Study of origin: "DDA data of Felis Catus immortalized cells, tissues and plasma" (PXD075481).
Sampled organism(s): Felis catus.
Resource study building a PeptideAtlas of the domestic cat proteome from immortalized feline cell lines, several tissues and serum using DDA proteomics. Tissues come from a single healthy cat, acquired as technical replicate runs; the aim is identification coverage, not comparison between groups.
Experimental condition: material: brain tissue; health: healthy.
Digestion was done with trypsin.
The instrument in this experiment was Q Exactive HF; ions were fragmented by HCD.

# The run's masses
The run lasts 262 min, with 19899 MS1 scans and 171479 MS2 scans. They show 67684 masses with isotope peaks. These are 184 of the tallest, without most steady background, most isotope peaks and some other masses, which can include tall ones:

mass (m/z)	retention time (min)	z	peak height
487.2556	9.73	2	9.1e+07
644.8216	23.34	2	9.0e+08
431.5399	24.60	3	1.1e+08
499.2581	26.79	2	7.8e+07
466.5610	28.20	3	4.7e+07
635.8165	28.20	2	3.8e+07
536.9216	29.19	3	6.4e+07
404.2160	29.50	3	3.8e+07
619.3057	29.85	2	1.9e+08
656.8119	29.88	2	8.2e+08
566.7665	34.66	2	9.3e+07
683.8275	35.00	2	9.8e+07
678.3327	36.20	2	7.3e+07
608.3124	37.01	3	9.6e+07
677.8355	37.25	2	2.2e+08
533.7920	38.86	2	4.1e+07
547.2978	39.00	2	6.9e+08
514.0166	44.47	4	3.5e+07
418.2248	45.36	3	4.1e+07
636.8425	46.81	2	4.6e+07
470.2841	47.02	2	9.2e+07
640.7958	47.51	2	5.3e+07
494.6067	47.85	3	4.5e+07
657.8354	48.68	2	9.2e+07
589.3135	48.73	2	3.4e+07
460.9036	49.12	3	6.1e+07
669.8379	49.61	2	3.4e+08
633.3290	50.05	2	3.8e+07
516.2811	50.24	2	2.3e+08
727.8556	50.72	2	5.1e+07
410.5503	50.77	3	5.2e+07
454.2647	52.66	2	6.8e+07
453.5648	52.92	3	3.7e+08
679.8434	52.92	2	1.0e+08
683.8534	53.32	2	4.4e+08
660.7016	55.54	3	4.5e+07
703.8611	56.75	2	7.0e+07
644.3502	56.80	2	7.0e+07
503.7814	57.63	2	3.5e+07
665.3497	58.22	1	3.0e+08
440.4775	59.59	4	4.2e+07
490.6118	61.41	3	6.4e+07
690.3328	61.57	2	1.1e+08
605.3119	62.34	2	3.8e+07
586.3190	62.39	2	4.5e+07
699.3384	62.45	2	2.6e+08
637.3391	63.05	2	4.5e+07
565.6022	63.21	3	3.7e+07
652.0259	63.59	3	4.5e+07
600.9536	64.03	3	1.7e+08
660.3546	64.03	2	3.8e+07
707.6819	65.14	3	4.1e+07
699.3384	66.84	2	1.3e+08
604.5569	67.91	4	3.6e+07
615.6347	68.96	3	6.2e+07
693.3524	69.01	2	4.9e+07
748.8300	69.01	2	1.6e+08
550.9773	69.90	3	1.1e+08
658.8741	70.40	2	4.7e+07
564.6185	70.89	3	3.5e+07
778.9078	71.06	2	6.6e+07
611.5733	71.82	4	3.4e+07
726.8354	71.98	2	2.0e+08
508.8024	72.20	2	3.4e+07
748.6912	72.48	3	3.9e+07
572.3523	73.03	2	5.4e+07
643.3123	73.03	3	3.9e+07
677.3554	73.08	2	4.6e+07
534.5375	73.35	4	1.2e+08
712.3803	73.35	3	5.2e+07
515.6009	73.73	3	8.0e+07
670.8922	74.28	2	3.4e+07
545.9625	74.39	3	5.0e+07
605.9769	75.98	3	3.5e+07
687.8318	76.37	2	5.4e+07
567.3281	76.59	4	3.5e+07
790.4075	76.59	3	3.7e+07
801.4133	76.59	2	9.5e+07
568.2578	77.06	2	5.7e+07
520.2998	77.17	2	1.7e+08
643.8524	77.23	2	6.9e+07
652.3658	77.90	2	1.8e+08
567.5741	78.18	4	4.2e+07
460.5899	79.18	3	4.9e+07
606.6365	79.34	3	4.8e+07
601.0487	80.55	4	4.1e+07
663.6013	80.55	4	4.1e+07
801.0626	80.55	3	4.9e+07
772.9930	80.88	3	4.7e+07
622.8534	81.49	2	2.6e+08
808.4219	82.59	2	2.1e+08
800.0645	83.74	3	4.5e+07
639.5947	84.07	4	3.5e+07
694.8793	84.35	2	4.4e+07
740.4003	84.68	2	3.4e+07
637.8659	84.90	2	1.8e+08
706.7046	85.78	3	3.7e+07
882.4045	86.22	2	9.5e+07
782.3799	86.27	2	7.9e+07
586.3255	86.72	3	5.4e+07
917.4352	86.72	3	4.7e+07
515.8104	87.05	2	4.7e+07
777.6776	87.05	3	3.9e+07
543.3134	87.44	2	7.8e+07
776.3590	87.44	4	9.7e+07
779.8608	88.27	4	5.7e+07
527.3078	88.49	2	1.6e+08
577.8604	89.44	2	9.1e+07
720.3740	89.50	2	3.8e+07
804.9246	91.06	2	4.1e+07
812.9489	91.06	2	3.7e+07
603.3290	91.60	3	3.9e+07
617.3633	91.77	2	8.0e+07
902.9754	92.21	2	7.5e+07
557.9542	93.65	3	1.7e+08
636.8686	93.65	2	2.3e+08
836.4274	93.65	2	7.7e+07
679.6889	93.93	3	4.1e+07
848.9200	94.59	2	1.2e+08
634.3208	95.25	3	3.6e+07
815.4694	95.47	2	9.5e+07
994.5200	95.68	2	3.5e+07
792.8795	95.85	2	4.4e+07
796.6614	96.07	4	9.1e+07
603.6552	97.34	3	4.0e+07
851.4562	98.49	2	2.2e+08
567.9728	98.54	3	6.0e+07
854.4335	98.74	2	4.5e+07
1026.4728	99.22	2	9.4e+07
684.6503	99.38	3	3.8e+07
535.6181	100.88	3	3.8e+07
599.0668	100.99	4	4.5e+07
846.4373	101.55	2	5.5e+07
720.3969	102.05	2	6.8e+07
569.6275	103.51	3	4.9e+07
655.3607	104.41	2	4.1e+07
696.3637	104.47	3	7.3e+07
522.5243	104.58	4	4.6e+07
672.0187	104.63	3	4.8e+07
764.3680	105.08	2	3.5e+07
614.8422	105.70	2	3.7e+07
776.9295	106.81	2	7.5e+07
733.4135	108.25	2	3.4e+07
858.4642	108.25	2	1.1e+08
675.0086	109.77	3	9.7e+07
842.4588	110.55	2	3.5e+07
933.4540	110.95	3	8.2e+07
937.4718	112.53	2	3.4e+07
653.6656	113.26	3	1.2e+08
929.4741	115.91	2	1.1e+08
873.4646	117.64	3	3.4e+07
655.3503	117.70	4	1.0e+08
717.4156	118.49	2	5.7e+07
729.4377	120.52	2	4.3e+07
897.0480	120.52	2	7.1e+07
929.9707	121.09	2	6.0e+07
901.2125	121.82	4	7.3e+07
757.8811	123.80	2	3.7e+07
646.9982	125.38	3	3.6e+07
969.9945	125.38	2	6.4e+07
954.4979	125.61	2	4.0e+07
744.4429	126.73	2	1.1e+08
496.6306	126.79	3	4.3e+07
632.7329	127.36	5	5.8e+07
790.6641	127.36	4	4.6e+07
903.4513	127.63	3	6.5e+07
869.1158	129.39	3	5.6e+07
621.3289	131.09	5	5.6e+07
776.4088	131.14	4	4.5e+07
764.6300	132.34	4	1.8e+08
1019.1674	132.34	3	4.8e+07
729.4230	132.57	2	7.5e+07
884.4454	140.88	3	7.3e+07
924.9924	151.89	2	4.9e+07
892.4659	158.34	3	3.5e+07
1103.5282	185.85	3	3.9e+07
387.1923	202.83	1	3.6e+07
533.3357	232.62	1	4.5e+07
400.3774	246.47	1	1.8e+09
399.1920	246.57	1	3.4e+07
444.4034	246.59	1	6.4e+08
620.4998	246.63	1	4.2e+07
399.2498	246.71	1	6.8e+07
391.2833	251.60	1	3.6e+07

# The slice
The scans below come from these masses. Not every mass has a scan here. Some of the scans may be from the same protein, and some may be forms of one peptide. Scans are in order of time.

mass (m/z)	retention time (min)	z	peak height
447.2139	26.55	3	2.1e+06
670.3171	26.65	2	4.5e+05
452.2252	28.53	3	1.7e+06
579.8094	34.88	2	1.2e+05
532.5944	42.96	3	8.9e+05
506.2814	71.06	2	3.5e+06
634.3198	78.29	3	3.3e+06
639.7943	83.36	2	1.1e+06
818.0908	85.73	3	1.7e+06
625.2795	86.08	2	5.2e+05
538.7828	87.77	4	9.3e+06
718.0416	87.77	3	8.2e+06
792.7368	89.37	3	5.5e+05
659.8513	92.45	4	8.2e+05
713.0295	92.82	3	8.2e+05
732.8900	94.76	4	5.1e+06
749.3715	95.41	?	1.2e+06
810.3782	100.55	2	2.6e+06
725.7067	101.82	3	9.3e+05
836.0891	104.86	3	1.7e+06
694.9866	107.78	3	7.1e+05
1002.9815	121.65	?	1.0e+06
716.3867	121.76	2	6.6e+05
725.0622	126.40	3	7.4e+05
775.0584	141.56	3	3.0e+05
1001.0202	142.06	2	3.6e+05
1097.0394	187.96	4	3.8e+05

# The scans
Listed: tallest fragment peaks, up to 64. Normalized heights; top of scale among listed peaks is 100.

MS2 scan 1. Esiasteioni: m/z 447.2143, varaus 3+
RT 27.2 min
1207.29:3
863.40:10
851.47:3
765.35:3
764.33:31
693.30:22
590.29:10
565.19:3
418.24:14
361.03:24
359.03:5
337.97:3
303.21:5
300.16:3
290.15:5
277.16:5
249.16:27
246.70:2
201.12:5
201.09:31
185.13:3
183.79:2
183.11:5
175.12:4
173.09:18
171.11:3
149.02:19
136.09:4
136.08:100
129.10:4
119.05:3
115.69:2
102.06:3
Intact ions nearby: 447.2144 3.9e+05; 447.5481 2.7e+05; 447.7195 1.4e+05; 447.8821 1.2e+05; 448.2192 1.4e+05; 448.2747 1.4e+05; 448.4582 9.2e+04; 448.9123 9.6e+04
Peak assignments:
mz,ion
303.21,y2
418.24,y3
590.29,y5
693.30,y6
764.33,y7
863.40,y8
277.16,b2
129.10,y1-H2O
249.16,a2
171.11,int. VA
173.09,int. AE-CO
185.13,int. LA
201.09,int. AE
300.16,int. AEV
102.06,imm(E)
136.08,imm(Y)
Possible peptides: {"YLAEVACGDDRK": "99%"}

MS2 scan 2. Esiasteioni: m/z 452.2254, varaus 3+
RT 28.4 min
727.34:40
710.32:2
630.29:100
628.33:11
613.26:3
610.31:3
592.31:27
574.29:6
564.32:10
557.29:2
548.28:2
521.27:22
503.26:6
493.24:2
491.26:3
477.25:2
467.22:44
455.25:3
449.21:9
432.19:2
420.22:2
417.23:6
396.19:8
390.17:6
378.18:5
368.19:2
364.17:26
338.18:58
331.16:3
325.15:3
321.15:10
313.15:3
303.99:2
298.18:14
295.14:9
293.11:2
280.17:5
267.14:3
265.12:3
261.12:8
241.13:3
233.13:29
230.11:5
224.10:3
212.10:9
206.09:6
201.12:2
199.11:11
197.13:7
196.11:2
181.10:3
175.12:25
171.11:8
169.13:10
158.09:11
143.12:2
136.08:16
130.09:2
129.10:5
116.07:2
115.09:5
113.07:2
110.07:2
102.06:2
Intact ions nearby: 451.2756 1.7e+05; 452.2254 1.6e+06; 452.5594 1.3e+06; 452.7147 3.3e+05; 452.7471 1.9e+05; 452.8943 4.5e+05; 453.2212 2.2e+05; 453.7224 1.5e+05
Peak assignments:
mz,ion
175.12,y1
338.18,y2
467.22,y3
313.15,y5++
158.09,y1-NH3
321.15,y2-NH3
449.21,y3-H2O
212.10,int. AAS-H2O
230.11,int. AAS
102.06,imm(E)
136.08,imm(Y)
Possible peptides: {"IAAASISDTGEYR selected as M+1": "35%"}

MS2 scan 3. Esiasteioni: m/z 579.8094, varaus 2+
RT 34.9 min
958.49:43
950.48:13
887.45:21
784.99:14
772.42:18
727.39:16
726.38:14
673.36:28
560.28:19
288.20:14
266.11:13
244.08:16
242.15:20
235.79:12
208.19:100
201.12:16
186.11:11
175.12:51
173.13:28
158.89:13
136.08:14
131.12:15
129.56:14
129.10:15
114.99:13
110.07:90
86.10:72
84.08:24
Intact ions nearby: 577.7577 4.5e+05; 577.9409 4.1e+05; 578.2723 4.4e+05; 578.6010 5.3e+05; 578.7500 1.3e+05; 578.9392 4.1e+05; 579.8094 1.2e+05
Peak assignments:
mz,ion
175.12,y1
560.28,y5
673.36,y6
772.42,y7
887.45,y8
958.49,y9
201.12,b2
173.13,a2
86.10,imm(L/I)
Possible peptides: {"VTADVINAAER": "99%"}

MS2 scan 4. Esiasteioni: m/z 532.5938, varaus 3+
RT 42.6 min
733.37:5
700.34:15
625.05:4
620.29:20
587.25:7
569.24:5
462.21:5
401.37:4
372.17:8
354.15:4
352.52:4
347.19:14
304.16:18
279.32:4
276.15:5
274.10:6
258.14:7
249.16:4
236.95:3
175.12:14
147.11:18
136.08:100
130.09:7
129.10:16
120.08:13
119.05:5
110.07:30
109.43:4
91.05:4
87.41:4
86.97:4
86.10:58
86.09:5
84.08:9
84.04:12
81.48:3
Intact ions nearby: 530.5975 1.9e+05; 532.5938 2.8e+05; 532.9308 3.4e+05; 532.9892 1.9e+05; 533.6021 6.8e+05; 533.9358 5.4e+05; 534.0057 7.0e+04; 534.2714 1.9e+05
Peak assignments:
mz,ion
147.11,y1
276.15,y2
347.19,y3
620.29,y6
733.37,y7
372.17,b3
587.25,b5
700.34,b6
129.10,y1-H2O
130.09,y1-NH3
258.14,y2-H2O
354.15,b3-H2O
569.24,b5-H2O
274.10,int. SAD
84.04,imm(E-H2O)
84.08,imm(K-NH3)
86.10,imm(L/I)
110.07,imm(H)
136.08,imm(Y)
Possible peptides: {"AYHTNLYLSADAEK": "99%"}

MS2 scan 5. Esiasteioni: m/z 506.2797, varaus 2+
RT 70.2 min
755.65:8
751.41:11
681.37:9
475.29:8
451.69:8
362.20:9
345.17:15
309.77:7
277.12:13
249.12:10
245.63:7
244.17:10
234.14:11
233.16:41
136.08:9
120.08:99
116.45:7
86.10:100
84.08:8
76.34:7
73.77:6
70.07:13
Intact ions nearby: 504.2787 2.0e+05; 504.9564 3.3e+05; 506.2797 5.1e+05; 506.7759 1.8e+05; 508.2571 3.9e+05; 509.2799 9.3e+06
Peak assignments:
mz,ion
234.14,y2
362.20,y3
475.29,y4
751.41,y6
345.17,y3-NH3
233.16,a2
277.12,int. FE
84.08,imm(K-NH3)
86.10,imm(L/I)
120.08,imm(F)
Possible peptides: {"LFFEIQSK": "95%"}

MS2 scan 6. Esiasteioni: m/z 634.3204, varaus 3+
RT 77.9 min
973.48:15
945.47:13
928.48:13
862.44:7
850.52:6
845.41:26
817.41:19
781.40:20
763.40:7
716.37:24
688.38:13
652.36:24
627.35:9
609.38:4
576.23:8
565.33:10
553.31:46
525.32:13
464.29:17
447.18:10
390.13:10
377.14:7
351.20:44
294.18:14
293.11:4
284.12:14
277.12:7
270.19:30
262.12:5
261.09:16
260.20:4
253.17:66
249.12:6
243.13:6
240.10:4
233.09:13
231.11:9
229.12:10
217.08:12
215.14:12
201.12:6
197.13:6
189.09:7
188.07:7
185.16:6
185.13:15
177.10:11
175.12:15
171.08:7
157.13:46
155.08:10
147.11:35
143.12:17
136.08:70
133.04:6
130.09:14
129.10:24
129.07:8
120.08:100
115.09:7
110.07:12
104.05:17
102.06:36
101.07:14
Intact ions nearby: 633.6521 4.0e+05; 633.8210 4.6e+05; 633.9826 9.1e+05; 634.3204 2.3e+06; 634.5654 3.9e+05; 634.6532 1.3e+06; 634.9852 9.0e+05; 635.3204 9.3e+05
Peak assignments:
mz,ion
147.11,y1
294.18,y2
351.20,y3
464.29,y4
565.33,y5
652.36,y6
781.40,y7
928.48,y8
270.19,b2
553.31,b5
716.37,b6
845.41,b7
973.48,b8
129.10,y1-H2O
130.09,y1-NH3
763.40,y7-H2O
253.17,b2-NH3
175.12,b3-H2O++
525.32,a5
817.41,a7
945.47,a8
155.08,int. PG
171.08,int. ST-H2O
189.09,int. ST
197.13,int. TI-H2O
215.14,int. TI
217.08,int. ES
249.12,int. FE-CO
277.12,int. FE
284.12,int. PGE
293.11,int. EY
447.18,int. PGEY
576.23,int. PGEYE
101.07,imm(Q)
102.06,imm(E)
120.08,imm(F)
136.08,imm(Y)
Possible peptides: {"IRPGEYEQFESTIGFK": "99%"}

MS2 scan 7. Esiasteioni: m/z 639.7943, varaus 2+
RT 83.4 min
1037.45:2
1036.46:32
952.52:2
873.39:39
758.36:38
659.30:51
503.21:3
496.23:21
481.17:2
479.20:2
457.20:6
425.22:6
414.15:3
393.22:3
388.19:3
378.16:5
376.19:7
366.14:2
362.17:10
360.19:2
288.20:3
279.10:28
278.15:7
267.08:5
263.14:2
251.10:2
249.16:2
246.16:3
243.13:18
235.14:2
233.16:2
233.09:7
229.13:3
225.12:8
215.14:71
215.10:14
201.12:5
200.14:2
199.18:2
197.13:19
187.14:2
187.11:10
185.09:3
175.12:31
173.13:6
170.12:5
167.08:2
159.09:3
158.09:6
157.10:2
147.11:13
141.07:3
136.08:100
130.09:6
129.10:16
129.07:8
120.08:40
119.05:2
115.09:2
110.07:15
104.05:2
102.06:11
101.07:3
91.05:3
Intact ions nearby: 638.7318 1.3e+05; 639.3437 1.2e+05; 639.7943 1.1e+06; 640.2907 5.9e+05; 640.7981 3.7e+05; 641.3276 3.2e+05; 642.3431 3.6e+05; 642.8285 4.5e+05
Peak assignments:
mz,ion
175.12,y1
246.16,y2
393.22,y3
496.23,y4
659.30,y5
758.36,y6
873.39,y7
1036.46,y8
243.13,b2
158.09,y1-NH3
229.13,y2-NH3
376.19,y3-NH3
479.20,y4-NH3
225.12,b2-H2O
388.19,b3-H2O
503.21,b4-H2O
102.06,a1
215.14,a2
187.11,int. DV-CO
215.10,int. DV
235.14,int. VY-CO
251.10,int. YD-CO
263.14,int. VY
267.08,int. YC
279.10,int. YD
366.14,int. VYC
378.16,int. YDV
414.15,int. YCF
481.17,int. DVYC
120.08,imm(F)
136.08,imm(Y)
Possible peptides: {"ELYDVYCFAR": "99%"}

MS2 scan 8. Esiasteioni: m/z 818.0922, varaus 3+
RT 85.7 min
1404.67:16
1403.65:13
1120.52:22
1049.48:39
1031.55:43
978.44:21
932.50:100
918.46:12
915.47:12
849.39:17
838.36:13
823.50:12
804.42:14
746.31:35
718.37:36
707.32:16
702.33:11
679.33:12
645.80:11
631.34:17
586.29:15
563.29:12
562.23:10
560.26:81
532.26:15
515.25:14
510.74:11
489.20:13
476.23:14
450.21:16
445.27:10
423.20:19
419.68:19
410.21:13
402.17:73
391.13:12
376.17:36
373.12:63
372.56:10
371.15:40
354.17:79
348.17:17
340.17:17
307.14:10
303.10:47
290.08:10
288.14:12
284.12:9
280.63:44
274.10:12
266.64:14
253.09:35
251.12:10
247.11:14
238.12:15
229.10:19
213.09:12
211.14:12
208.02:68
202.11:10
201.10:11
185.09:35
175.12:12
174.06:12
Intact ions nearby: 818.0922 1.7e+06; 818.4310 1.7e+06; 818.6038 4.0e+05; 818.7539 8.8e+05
Peak assignments:
mz,ion
445.27,y4
631.34,y6
718.37,y7
410.21,y8++
211.14,b2
563.29,b5
804.42,b7
932.50,b8
1031.55,b9
915.47,b8-NH3
1403.65,b12-H2O
1404.67,b12-NH3
702.33,b12-H2O++
274.10,int. SGE
373.12,int. C(cam)ET-H2O
391.13,int. C(cam)ET
450.21,int. PQSH
Possible peptides: {"IPQSHIQQVC(cam)ETVLTSGENLAK": "90%"}

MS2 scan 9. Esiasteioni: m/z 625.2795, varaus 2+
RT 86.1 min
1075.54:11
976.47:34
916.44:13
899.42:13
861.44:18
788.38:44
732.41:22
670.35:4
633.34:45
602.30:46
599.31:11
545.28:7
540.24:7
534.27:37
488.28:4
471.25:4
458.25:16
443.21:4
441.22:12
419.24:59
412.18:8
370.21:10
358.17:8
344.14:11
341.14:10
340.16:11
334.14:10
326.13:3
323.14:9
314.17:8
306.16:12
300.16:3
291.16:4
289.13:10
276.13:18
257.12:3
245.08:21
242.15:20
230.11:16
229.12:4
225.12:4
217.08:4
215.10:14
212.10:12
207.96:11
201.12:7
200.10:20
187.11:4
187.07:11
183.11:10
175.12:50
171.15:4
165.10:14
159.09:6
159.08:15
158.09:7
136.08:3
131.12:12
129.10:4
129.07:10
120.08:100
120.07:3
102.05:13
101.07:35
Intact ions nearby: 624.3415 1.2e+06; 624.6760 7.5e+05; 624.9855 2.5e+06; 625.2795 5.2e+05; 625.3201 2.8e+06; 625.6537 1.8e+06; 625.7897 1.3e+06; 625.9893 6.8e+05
Peak assignments:
mz,ion
175.12,y1
458.25,y3
545.28,y4
602.30,y5
788.38,y6
916.44,y7
187.07,b2
334.14,b3
158.09,y1-NH3
441.22,y3-NH3
899.42,y7-NH3
159.08,a2
101.07,imm(Q)
120.08,imm(F)
159.09,imm(W)
Possible peptides: {"DAFQWGSPWR": "90%"}
Probable co-eluting peptide: LQQTQAQVDEVVDIMR, 3+, precursor 624.99. Ions: b2 242.15, y2 306.16, b3 370.21, y3 419.24, b4 471.25, y4 534.27, b5 599.31, y5 633.34, b6 670.35, y6 732.41, y7 861.44, y8 976.47, y9 1075.54

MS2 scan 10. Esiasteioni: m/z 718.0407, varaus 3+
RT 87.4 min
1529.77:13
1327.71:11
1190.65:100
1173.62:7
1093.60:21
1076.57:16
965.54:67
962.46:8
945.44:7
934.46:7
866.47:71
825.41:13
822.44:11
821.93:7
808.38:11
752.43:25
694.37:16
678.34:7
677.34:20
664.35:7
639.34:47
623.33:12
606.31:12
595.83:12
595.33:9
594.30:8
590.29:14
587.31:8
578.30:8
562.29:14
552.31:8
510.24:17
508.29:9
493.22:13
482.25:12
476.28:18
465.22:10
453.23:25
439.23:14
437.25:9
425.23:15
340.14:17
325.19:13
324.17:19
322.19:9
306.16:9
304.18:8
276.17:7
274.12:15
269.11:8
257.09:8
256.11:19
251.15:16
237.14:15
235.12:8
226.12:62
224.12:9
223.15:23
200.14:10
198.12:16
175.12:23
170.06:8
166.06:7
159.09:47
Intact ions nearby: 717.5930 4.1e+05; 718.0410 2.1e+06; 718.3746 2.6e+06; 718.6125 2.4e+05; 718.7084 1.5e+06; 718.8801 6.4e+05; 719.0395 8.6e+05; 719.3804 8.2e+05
Peak assignments:
mz,ion
175.12,y1
276.17,y2
476.28,y4
639.34,y5
752.43,y6
866.47,y7
965.54,y8
1093.60,y9
1190.65,y10
595.83,y10++
1327.71,y11
1529.77,y13
821.93,y14++
274.12,b2
510.24,b4
623.33,b5
694.37,b6
825.41,b7
962.46,b8
594.30,b10++
425.23,y7-NH3++
1076.57,y9-NH3
1173.62,y10-NH3
587.31,y10-NH3++
256.11,b2-H2O
482.25,a4
595.33,a5
198.12,int. PQ-CO
223.15,int. HI-CO
226.12,int. PQ
237.14,int. VH
251.15,int. HI
269.11,int. MH
306.16,int. SVH-H2O
322.19,int. HIA
324.17,int. SVH
325.19,int. PQV
340.14,int. AMH
437.25,int. SVHI
439.23,int. PQVN
453.23,int. HIAM
159.09,imm(W)
Possible peptides: {"WSVHIAMHPQVNIYSLTR": "99%"}

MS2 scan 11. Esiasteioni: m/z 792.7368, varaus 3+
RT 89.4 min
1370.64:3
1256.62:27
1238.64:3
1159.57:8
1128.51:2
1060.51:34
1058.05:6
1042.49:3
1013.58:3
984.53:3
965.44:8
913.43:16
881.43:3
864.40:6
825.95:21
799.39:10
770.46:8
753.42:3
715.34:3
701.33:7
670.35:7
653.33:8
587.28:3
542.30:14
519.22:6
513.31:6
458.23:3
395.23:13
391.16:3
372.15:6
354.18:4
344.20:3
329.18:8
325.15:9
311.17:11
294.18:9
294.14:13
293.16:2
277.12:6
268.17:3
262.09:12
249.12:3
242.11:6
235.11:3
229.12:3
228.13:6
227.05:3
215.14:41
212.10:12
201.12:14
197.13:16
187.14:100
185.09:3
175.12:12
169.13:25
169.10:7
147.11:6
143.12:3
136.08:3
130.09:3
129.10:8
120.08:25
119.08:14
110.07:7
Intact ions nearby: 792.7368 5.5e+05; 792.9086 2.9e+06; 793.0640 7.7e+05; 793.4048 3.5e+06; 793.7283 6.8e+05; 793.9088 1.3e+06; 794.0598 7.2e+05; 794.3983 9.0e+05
Peak assignments:
mz,ion
175.12,y1
513.31,y4
770.46,y6
825.95,y14++
984.53,y17++
1058.05,y18++
262.09,b2
1238.64,y10-NH3
120.08,imm(F)
Possible peptides: {"TC(cam)FSMVPAVQQELDTRPQLR": "90%"}
Probable co-eluting peptide: TLNPVFNEQFTFK, 2+, precursor 792.90. Ions: y1 147.11, b2 215.14, y2 294.18, b3 329.18, y3 395.23, y4 542.30, y5 670.35, y6 799.39, y7 913.43, y8 1060.51, y9 1159.57, y10 1256.62

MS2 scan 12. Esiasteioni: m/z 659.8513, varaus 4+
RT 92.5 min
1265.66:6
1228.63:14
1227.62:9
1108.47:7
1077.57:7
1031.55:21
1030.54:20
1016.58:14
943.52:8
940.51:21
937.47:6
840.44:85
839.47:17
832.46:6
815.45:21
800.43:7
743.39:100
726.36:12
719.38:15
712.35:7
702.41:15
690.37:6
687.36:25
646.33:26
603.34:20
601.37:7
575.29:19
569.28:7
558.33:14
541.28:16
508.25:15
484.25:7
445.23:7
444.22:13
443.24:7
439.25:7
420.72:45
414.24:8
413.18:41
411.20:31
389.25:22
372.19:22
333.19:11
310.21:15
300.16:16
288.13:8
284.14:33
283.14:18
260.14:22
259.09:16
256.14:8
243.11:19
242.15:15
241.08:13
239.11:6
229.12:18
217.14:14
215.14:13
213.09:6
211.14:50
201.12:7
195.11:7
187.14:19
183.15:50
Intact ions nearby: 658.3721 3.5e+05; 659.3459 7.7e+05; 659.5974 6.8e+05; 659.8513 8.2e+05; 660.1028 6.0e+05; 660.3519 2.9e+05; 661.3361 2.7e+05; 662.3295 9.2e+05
Peak assignments:
mz,ion
333.19,y2
575.29,y4
646.33,y5
743.39,y6
372.19,y6++
840.44,y7
420.72,y7++
260.14,b2
687.36,b5
815.45,b6
1227.62,b9
719.38,b11++
1030.54,b17++
443.24,y3-H2O
444.22,y3-NH3
726.36,y6-NH3
484.25,b4-NH3
541.28,b8-NH3++
937.47,b15-H2O++
183.15,int. PL-CO
195.11,int. PP
201.12,int. VE-CO
211.14,int. PL
229.12,int. VE
241.08,int. EE-H2O
242.15,int. IQ
243.11,int. NQ
256.14,int. PW-CO
259.09,int. EE
283.14,int. PAN
284.14,int. PW
310.21,int. PLV
411.20,int. PANQ
413.18,int. PWE
508.25,int. PPANQ
1228.63,b9 isotope
Possible peptides: {"KMIQWKPWEPLVEEPPANQWK selected as M+2": "99%"}

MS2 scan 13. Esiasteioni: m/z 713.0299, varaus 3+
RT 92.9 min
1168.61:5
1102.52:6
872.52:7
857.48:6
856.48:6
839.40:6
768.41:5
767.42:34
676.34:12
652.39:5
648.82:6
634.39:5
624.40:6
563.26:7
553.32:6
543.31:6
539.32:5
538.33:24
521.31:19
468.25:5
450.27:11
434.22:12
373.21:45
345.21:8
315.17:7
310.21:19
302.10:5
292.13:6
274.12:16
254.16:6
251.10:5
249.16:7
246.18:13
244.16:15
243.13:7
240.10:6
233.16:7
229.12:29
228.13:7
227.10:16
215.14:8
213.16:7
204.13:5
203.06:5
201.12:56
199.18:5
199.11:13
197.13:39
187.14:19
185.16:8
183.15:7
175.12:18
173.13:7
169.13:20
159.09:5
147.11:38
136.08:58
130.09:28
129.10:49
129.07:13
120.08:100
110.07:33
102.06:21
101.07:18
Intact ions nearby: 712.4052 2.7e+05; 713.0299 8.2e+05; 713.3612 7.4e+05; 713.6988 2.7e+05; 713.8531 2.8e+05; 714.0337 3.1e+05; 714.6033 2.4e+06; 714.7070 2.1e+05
Peak assignments:
mz,ion
147.11,y1
246.18,y2
197.13,y3++
450.27,y4
521.31,y5
634.39,y6
254.16,b2
553.32,b4
652.39,b5
767.42,b6
1102.52,b9
129.10,y1-H2O
130.09,y1-NH3
624.40,a5
101.07,imm(Q)
102.06,imm(E)
120.08,imm(F)
136.08,imm(Y)
159.09,imm(W)
Possible peptides: {"RPWLVDYGDSGEQIAGFVK": "99%"}

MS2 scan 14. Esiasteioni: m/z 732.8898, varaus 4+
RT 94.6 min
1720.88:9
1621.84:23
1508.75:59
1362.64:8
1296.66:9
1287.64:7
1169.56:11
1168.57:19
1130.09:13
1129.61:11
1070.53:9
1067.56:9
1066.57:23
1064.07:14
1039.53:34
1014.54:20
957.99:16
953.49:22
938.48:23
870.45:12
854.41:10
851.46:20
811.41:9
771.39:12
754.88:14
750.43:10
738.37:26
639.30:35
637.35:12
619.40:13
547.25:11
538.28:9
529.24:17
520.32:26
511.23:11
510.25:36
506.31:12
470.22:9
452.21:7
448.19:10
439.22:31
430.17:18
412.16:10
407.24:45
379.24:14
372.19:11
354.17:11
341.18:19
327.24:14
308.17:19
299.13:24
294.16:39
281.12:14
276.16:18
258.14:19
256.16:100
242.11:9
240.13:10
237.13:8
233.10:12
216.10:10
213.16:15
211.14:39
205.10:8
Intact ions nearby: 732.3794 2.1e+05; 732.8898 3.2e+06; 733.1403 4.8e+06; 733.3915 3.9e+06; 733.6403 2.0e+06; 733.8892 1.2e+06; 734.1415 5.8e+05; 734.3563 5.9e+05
Peak assignments:
mz,ion
276.16,y2
439.22,y3
510.25,y4
639.30,y5
738.37,y6
851.46,y7
938.48,y8
1039.53,y9
1168.57,y10
1296.66,y11
1508.75,y13
754.88,y13++
1621.84,y14
811.41,y14++
1720.88,y15
957.99,y17++
1014.54,y18++
1064.07,y19++
256.16,b3
258.14,y2-H2O
205.10,int. TM-CO
211.14,int. LP
213.16,int. LV
216.10,int. GGT
233.10,int. TM
237.13,int. HV
294.16,int. GHV
308.17,int. IGH
341.18,int. PDK
407.24,int. VIGH
470.22,int. PDKE
Possible peptides: {"AALVGGTTMVIGHVLPDKETSLVEAYEK": "99%"}

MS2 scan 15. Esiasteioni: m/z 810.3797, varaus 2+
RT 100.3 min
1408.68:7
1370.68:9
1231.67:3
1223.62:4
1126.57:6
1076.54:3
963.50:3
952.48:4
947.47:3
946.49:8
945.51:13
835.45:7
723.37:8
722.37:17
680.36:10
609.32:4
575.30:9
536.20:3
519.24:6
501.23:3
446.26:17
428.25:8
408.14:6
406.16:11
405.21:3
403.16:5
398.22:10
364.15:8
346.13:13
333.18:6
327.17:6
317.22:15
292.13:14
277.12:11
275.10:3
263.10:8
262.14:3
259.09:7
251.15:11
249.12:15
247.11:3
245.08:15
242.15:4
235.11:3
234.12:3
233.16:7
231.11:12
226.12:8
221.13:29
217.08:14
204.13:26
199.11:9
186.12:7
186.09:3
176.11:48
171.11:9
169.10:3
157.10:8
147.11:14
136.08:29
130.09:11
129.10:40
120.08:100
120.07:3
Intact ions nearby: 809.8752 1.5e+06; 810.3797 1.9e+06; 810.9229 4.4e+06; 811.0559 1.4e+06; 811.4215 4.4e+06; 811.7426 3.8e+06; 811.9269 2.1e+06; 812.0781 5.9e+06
Peak assignments:
mz,ion
147.11,y1
204.13,y2
333.18,y3
446.26,y4
575.30,y5
946.49,y10
217.08,b2
346.13,b3
129.10,y1-H2O
130.09,y1-NH3
186.12,y2-H2O
428.25,y4-H2O
Possible peptides: {"DTEAGEAVSGGAELEGK": "95%"}
Probable co-eluting peptide: FTDEYQLFEELGK, 2+, precursor 809.88. Ions: b2 249.12, y3 317.22, b3 364.15, y6 722.37, y9 1126.57

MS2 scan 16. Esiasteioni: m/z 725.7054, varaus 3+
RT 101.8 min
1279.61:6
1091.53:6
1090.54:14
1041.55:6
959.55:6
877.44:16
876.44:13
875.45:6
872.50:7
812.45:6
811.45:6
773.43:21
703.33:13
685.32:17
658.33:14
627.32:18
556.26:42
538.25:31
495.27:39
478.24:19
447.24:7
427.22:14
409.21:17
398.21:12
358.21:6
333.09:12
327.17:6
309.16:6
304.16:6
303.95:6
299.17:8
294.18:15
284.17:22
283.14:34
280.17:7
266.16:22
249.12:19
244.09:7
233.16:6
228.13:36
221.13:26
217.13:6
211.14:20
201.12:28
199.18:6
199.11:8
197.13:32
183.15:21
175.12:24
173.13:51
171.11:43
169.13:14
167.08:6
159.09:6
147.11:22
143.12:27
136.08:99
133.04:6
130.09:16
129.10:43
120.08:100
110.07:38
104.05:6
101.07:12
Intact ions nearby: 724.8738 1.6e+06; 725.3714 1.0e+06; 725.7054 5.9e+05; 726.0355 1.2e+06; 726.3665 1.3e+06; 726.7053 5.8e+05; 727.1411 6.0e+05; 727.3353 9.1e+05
Peak assignments:
mz,ion
147.11,y1
284.17,y2
447.24,y3
773.43,y7
872.50,y8
201.12,b2
129.10,y1-H2O
130.09,y1-NH3
266.16,y2-H2O
173.13,a2
228.13,int. AVG
244.09,int. GDA
299.17,int. AVGA
333.09,int. C(cam)GD
110.07,imm(H)
120.08,imm(F)
133.04,imm(C(cam))
136.08,imm(Y)
Possible peptides: {"SITFLC(cam)GDAGPLAVGAVVYHK": "90%"}

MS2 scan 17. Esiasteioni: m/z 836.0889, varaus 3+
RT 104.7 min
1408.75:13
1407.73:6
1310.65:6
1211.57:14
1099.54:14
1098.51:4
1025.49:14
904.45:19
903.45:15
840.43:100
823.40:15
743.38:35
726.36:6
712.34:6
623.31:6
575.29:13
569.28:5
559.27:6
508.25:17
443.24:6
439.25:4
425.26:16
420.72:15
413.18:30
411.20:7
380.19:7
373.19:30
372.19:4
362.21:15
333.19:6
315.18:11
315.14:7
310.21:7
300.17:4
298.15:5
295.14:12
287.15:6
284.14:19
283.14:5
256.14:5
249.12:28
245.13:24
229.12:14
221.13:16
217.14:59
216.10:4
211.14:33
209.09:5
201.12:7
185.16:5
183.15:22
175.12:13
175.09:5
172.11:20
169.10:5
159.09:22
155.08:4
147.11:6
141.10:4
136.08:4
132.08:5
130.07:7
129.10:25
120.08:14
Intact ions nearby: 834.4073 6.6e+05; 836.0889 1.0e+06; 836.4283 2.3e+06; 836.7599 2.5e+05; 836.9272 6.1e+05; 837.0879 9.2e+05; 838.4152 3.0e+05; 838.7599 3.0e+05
Peak assignments:
mz,ion
147.11,y1
333.19,y2
575.29,y4
743.38,y6
840.43,y7
420.72,y7++
1098.51,y9
1407.73,y12
245.13,b2
373.19,b3
559.27,b4
1099.54,b8
1408.75,b11
129.10,y1-H2O
315.18,y2-H2O
443.24,y3-H2O
726.36,y6-NH3
823.40,y7-NH3
217.14,a2
141.10,int. PA-CO
169.10,int. PA
183.15,int. PL-CO
201.12,int. VE-CO
211.14,int. PL
229.12,int. VE
256.14,int. PW-CO
283.14,int. PAN
284.14,int. PW
287.15,int. QW-CO
310.21,int. PLV
315.14,int. QW
380.19,int. PPAN
411.20,int. PANQ
413.18,int. PWE
439.25,int. EPLV
508.25,int. PPANQ
159.09,imm(W)
Possible peptides: {"MIQWKPWEPLVEEPPANQWK": "99%"}

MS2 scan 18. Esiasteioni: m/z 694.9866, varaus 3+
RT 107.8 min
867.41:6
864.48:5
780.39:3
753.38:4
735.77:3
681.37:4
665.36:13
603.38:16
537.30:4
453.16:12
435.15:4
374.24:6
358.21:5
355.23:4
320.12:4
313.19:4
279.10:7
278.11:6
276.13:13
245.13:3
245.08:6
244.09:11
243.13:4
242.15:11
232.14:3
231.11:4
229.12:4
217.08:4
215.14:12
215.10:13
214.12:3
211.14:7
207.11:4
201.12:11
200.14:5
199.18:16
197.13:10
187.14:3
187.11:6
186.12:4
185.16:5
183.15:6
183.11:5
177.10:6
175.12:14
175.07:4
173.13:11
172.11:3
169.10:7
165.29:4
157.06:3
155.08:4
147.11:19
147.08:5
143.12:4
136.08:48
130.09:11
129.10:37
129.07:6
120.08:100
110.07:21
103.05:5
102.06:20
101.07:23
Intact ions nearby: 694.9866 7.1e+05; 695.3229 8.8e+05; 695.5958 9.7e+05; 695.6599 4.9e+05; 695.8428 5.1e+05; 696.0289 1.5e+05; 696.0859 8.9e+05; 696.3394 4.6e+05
Peak assignments:
mz,ion
147.11,y1
374.24,y3
537.30,y4
665.36,y6
780.39,y7
867.41,y8
175.07,b2
453.16,b4
129.10,y1-H2O
130.09,y1-NH3
157.06,b2-H2O
320.12,b3-H2O
435.15,b4-H2O
147.08,a2
244.09,int. DGA
101.07,imm(Q)
102.06,imm(E)
120.08,imm(F)
136.08,imm(Y)
Possible peptides: {"SSYDVFQLEFSDGAYNIK": "90%"}

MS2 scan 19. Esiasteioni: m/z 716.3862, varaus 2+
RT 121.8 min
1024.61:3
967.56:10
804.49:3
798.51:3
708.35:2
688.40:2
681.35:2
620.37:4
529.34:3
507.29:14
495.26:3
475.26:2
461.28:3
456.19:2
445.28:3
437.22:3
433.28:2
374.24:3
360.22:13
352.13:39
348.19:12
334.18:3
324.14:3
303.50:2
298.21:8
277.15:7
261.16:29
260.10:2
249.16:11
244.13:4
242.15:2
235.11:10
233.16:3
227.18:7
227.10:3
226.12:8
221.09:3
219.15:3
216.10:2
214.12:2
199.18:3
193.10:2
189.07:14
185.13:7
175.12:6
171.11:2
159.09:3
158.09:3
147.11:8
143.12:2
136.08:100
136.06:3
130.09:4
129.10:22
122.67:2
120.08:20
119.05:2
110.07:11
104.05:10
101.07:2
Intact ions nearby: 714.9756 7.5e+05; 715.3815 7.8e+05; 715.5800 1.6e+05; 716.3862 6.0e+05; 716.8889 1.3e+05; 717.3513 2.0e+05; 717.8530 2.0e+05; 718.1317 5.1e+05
Peak assignments:
mz,ion
147.11,y1
261.16,y2
360.22,y3
507.29,y4
620.37,y5
804.49,y7
967.56,y8
189.07,b2
352.13,b3
129.10,y1-H2O
130.09,y1-NH3
244.13,y2-NH3
324.14,a3
185.13,int. AL
193.10,int. GY-CO
199.18,int. LL-CO
214.12,int. VN
221.09,int. GY
227.18,int. LL
235.11,int. YA
249.16,int. YI-CO
277.15,int. YI
298.21,int. ALL
334.18,int. GYI
348.19,int. IYA
374.24,int. LLF
445.28,int. ALLF
461.28,int. IYAL
104.05,imm(M)
120.08,imm(F)
136.08,imm(Y)
Possible peptides: {"MGYIYALLFVNK": "99%"}

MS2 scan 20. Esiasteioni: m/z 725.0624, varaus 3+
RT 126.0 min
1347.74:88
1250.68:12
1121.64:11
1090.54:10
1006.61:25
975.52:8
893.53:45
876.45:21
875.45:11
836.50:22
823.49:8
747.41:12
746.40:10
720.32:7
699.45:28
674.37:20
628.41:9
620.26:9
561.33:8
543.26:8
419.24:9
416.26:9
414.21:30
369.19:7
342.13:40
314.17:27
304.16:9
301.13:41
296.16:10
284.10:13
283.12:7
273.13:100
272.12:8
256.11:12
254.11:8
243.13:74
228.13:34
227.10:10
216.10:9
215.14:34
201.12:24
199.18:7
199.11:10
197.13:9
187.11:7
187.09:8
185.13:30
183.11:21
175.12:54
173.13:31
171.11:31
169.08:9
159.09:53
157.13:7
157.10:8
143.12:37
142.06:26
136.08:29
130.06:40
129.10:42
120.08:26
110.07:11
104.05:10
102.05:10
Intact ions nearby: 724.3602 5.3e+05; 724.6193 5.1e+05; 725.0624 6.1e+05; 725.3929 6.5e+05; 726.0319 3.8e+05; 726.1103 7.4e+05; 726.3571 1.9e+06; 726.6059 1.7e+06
Peak assignments:
mz,ion
175.12,y1
416.26,y3
628.41,y5
699.45,y6
836.50,y7
893.53,y8
1006.61,y9
1121.64,y10
561.33,y10++
1250.68,y11
1347.74,y12
674.37,y12++
301.13,b2
414.21,b3
543.26,b4
283.12,b2-H2O
284.10,b2-NH3
273.13,a2
143.12,int. AV-CO
157.13,int. IA-CO
171.11,int. AV
185.13,int. IA
197.13,int. VP
199.11,int. PE-CO
215.14,int. IE-CO
227.10,int. PE
228.13,int. VQ
243.13,int. IE
296.16,int. EIA-H2O
314.17,int. EIA
342.13,int. PED
102.05,imm(E)
110.07,imm(H)
159.09,imm(W)
Possible peptides: {"NWIEIAVPEDIGHALVQIR": "99%"}

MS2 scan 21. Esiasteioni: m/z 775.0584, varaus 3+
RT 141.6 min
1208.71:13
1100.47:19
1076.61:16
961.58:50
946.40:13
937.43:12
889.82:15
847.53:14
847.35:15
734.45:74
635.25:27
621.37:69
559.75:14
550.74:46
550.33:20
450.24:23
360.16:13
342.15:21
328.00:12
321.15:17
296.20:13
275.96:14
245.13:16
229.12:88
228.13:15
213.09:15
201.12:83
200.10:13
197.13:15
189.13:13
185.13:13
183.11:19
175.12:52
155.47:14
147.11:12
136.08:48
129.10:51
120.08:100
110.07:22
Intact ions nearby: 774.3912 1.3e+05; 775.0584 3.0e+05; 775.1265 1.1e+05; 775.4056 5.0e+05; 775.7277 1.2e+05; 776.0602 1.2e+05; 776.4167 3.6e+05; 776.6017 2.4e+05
Peak assignments:
mz,ion
175.12,y1
550.33,y4
621.37,y5
734.45,y6
847.53,y7
961.58,y8
635.25,b6
946.40,b9
321.15,y2-NH3
1100.47,b11-H2O
550.74,b11-H2O++
185.13,int. LA
213.09,int. PD
228.13,int. LN
245.13,int. ML
110.07,imm(H)
136.08,imm(Y)
Possible peptides: {"TSGHDHPDVATMLNILALVYR": "90%"}

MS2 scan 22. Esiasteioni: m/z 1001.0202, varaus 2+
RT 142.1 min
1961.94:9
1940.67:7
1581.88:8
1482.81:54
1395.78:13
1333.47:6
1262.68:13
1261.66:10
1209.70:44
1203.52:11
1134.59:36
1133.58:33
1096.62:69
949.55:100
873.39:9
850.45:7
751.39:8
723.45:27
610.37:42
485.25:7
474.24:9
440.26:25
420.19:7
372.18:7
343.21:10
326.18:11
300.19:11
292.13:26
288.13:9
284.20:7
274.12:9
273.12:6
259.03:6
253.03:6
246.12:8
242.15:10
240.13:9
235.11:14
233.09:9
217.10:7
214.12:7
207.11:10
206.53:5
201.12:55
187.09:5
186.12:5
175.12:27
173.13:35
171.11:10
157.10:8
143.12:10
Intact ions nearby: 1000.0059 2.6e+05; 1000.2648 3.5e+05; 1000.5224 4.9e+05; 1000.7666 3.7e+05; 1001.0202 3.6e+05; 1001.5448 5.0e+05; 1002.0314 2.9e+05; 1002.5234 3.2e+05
Peak assignments:
mz,ion
175.12,y1
343.21,y3
610.37,y6
723.45,y7
949.55,y9
1096.62,y10
1209.70,y11
1395.78,y12
1482.81,y13
1581.88,y14
235.11,b2
420.19,b4
326.18,y3-NH3
217.10,b2-H2O
288.13,b3-H2O
207.11,a2
143.12,int. GL-CO
171.11,int. GL
186.12,int. NV-CO
214.12,int. NV
246.12,int. SW-CO
273.12,int. SAN
274.12,int. SW
372.18,int. SANV
Possible peptides: {"FSANVSWLFPELPGLPAR": "99%"}

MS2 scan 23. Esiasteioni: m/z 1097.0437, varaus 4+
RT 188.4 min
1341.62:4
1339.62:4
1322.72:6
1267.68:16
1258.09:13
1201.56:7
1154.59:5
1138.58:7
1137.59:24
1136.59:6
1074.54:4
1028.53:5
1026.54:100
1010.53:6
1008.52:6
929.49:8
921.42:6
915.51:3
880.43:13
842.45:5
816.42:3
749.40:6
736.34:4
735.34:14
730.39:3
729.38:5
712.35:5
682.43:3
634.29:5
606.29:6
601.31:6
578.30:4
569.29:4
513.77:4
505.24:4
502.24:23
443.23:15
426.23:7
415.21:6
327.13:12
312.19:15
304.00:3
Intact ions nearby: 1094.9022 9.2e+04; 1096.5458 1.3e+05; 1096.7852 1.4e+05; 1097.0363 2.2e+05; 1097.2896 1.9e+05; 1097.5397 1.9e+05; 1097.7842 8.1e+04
Peak assignments:
mz,ion
415.21,y3
502.24,y4
601.31,y5
729.38,y6
842.45,y7
929.49,y8
1026.54,y9
513.77,y9++
1154.59,y10
1267.68,y11
312.19,b3
443.23,b4
606.29,b5
735.34,b6
921.42,b7
712.35,y6-NH3
1008.52,y9-H2O
1136.59,y10-H2O
1137.59,y10-NH3
569.29,y10-NH3++
578.30,a5
327.13,int. YY
426.23,int. LQPS
634.29,int. PLMYE
Possible peptides: {"TPLMYEWYQEYYVGAAHGLAGIYYYLLQPSLQVSHMK selected as M+2": "80%", "TPLMYEWYQ(deam)EYYVGAAHGLAGIYYYLLQPSLQVSHMK selected as M+1": "10%"}
Either deamidation, or the instrument picked a heavier isotope.

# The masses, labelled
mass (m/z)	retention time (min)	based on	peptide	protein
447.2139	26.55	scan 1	YLAEVACGDDRK	YWHAB
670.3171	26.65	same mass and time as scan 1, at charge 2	YLAEVACGDDRK	YWHAB
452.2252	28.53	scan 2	IAAASISDTGEYR selected as M+1 (only a guess)	-
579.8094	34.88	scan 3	VTADVINAAER	PHGDH
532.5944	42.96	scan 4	AYHTNLYLSADAEK	NT5C1A
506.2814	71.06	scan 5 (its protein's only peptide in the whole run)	LFFEIQSK	OPTN (rests on one peptide)
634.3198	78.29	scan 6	IRPGEYEQFESTIGFK	EPB41L1
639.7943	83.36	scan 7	ELYDVYCFAR	NCAN
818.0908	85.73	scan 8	IPQSHIQQVC(cam)ETVLTSGENLAK	LANCL1
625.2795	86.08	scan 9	DAFQWGSPWR	ALDH2
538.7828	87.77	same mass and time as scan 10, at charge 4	WSVHIAMHPQVNIYSLTR	FSCN1
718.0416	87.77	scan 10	WSVHIAMHPQVNIYSLTR	FSCN1
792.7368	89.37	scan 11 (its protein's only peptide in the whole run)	TC(cam)FSMVPAVQQELDTRPQLR	Isochorismatase domain containing 2 (A0ABI7ZZQ1) (rests on one peptide)
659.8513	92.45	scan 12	KMIQWKPWEPLVEEPPANQWK selected as M+2	NDUFA5
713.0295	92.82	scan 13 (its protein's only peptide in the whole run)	RPWLVDYGDSGEQIAGFVK	CTSA (rests on one peptide)
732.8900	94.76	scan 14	AALVGGTTMVIGHVLPDKETSLVEAYEK	DPYSL5
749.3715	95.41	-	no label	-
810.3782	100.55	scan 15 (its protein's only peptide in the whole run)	DTEAGEAVSGGAELEGK	PRX (rests on one peptide)
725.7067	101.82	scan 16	SITFLC(cam)GDAGPLAVGAVVYHK	LANCL1
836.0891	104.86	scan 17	MIQWKPWEPLVEEPPANQWK	NDUFA5
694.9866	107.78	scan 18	SSYDVFQLEFSDGAYNIK	FSCN1
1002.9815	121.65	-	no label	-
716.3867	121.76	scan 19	MGYIYALLFVNK	LANCL1
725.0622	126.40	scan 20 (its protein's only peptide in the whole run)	NWIEIAVPEDIGHALVQIR	CNTN2 (rests on one peptide)
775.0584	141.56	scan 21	TSGHDHPDVATMLNILALVYR	KLC1
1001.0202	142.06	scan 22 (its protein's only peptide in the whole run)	FSANVSWLFPELPGLPAR	HYI (rests on one peptide)
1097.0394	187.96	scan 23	TPLMYEWYQEYYVGAAHGLAGIYYYLLQPSLQVSHMK selected as M+2 (uncertain)	LANCL1

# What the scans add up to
- Scans 8, 16, 19 and 23: 4 peptides of Glutathione S-transferase LANCL1 (LANCL1, A0ABI7Z5W9). These scans cover residues 112-132, 165-176, 183-204 and 212-248 of its 408 residues.
- Scans 10 and 18: 2 peptides of Fascin (FSCN1, A0ABI7WIB7). These scans cover residues 132-149 and 409-426 of its 496 residues.
- Scans 12 and 17: 2 peptides of NADH dehydrogenase [ubiquinone] 1 alpha subcomplex subunit 5 (NDUFA5, A0ABI7W182). These scans cover residues 93-113 of its 117 residues.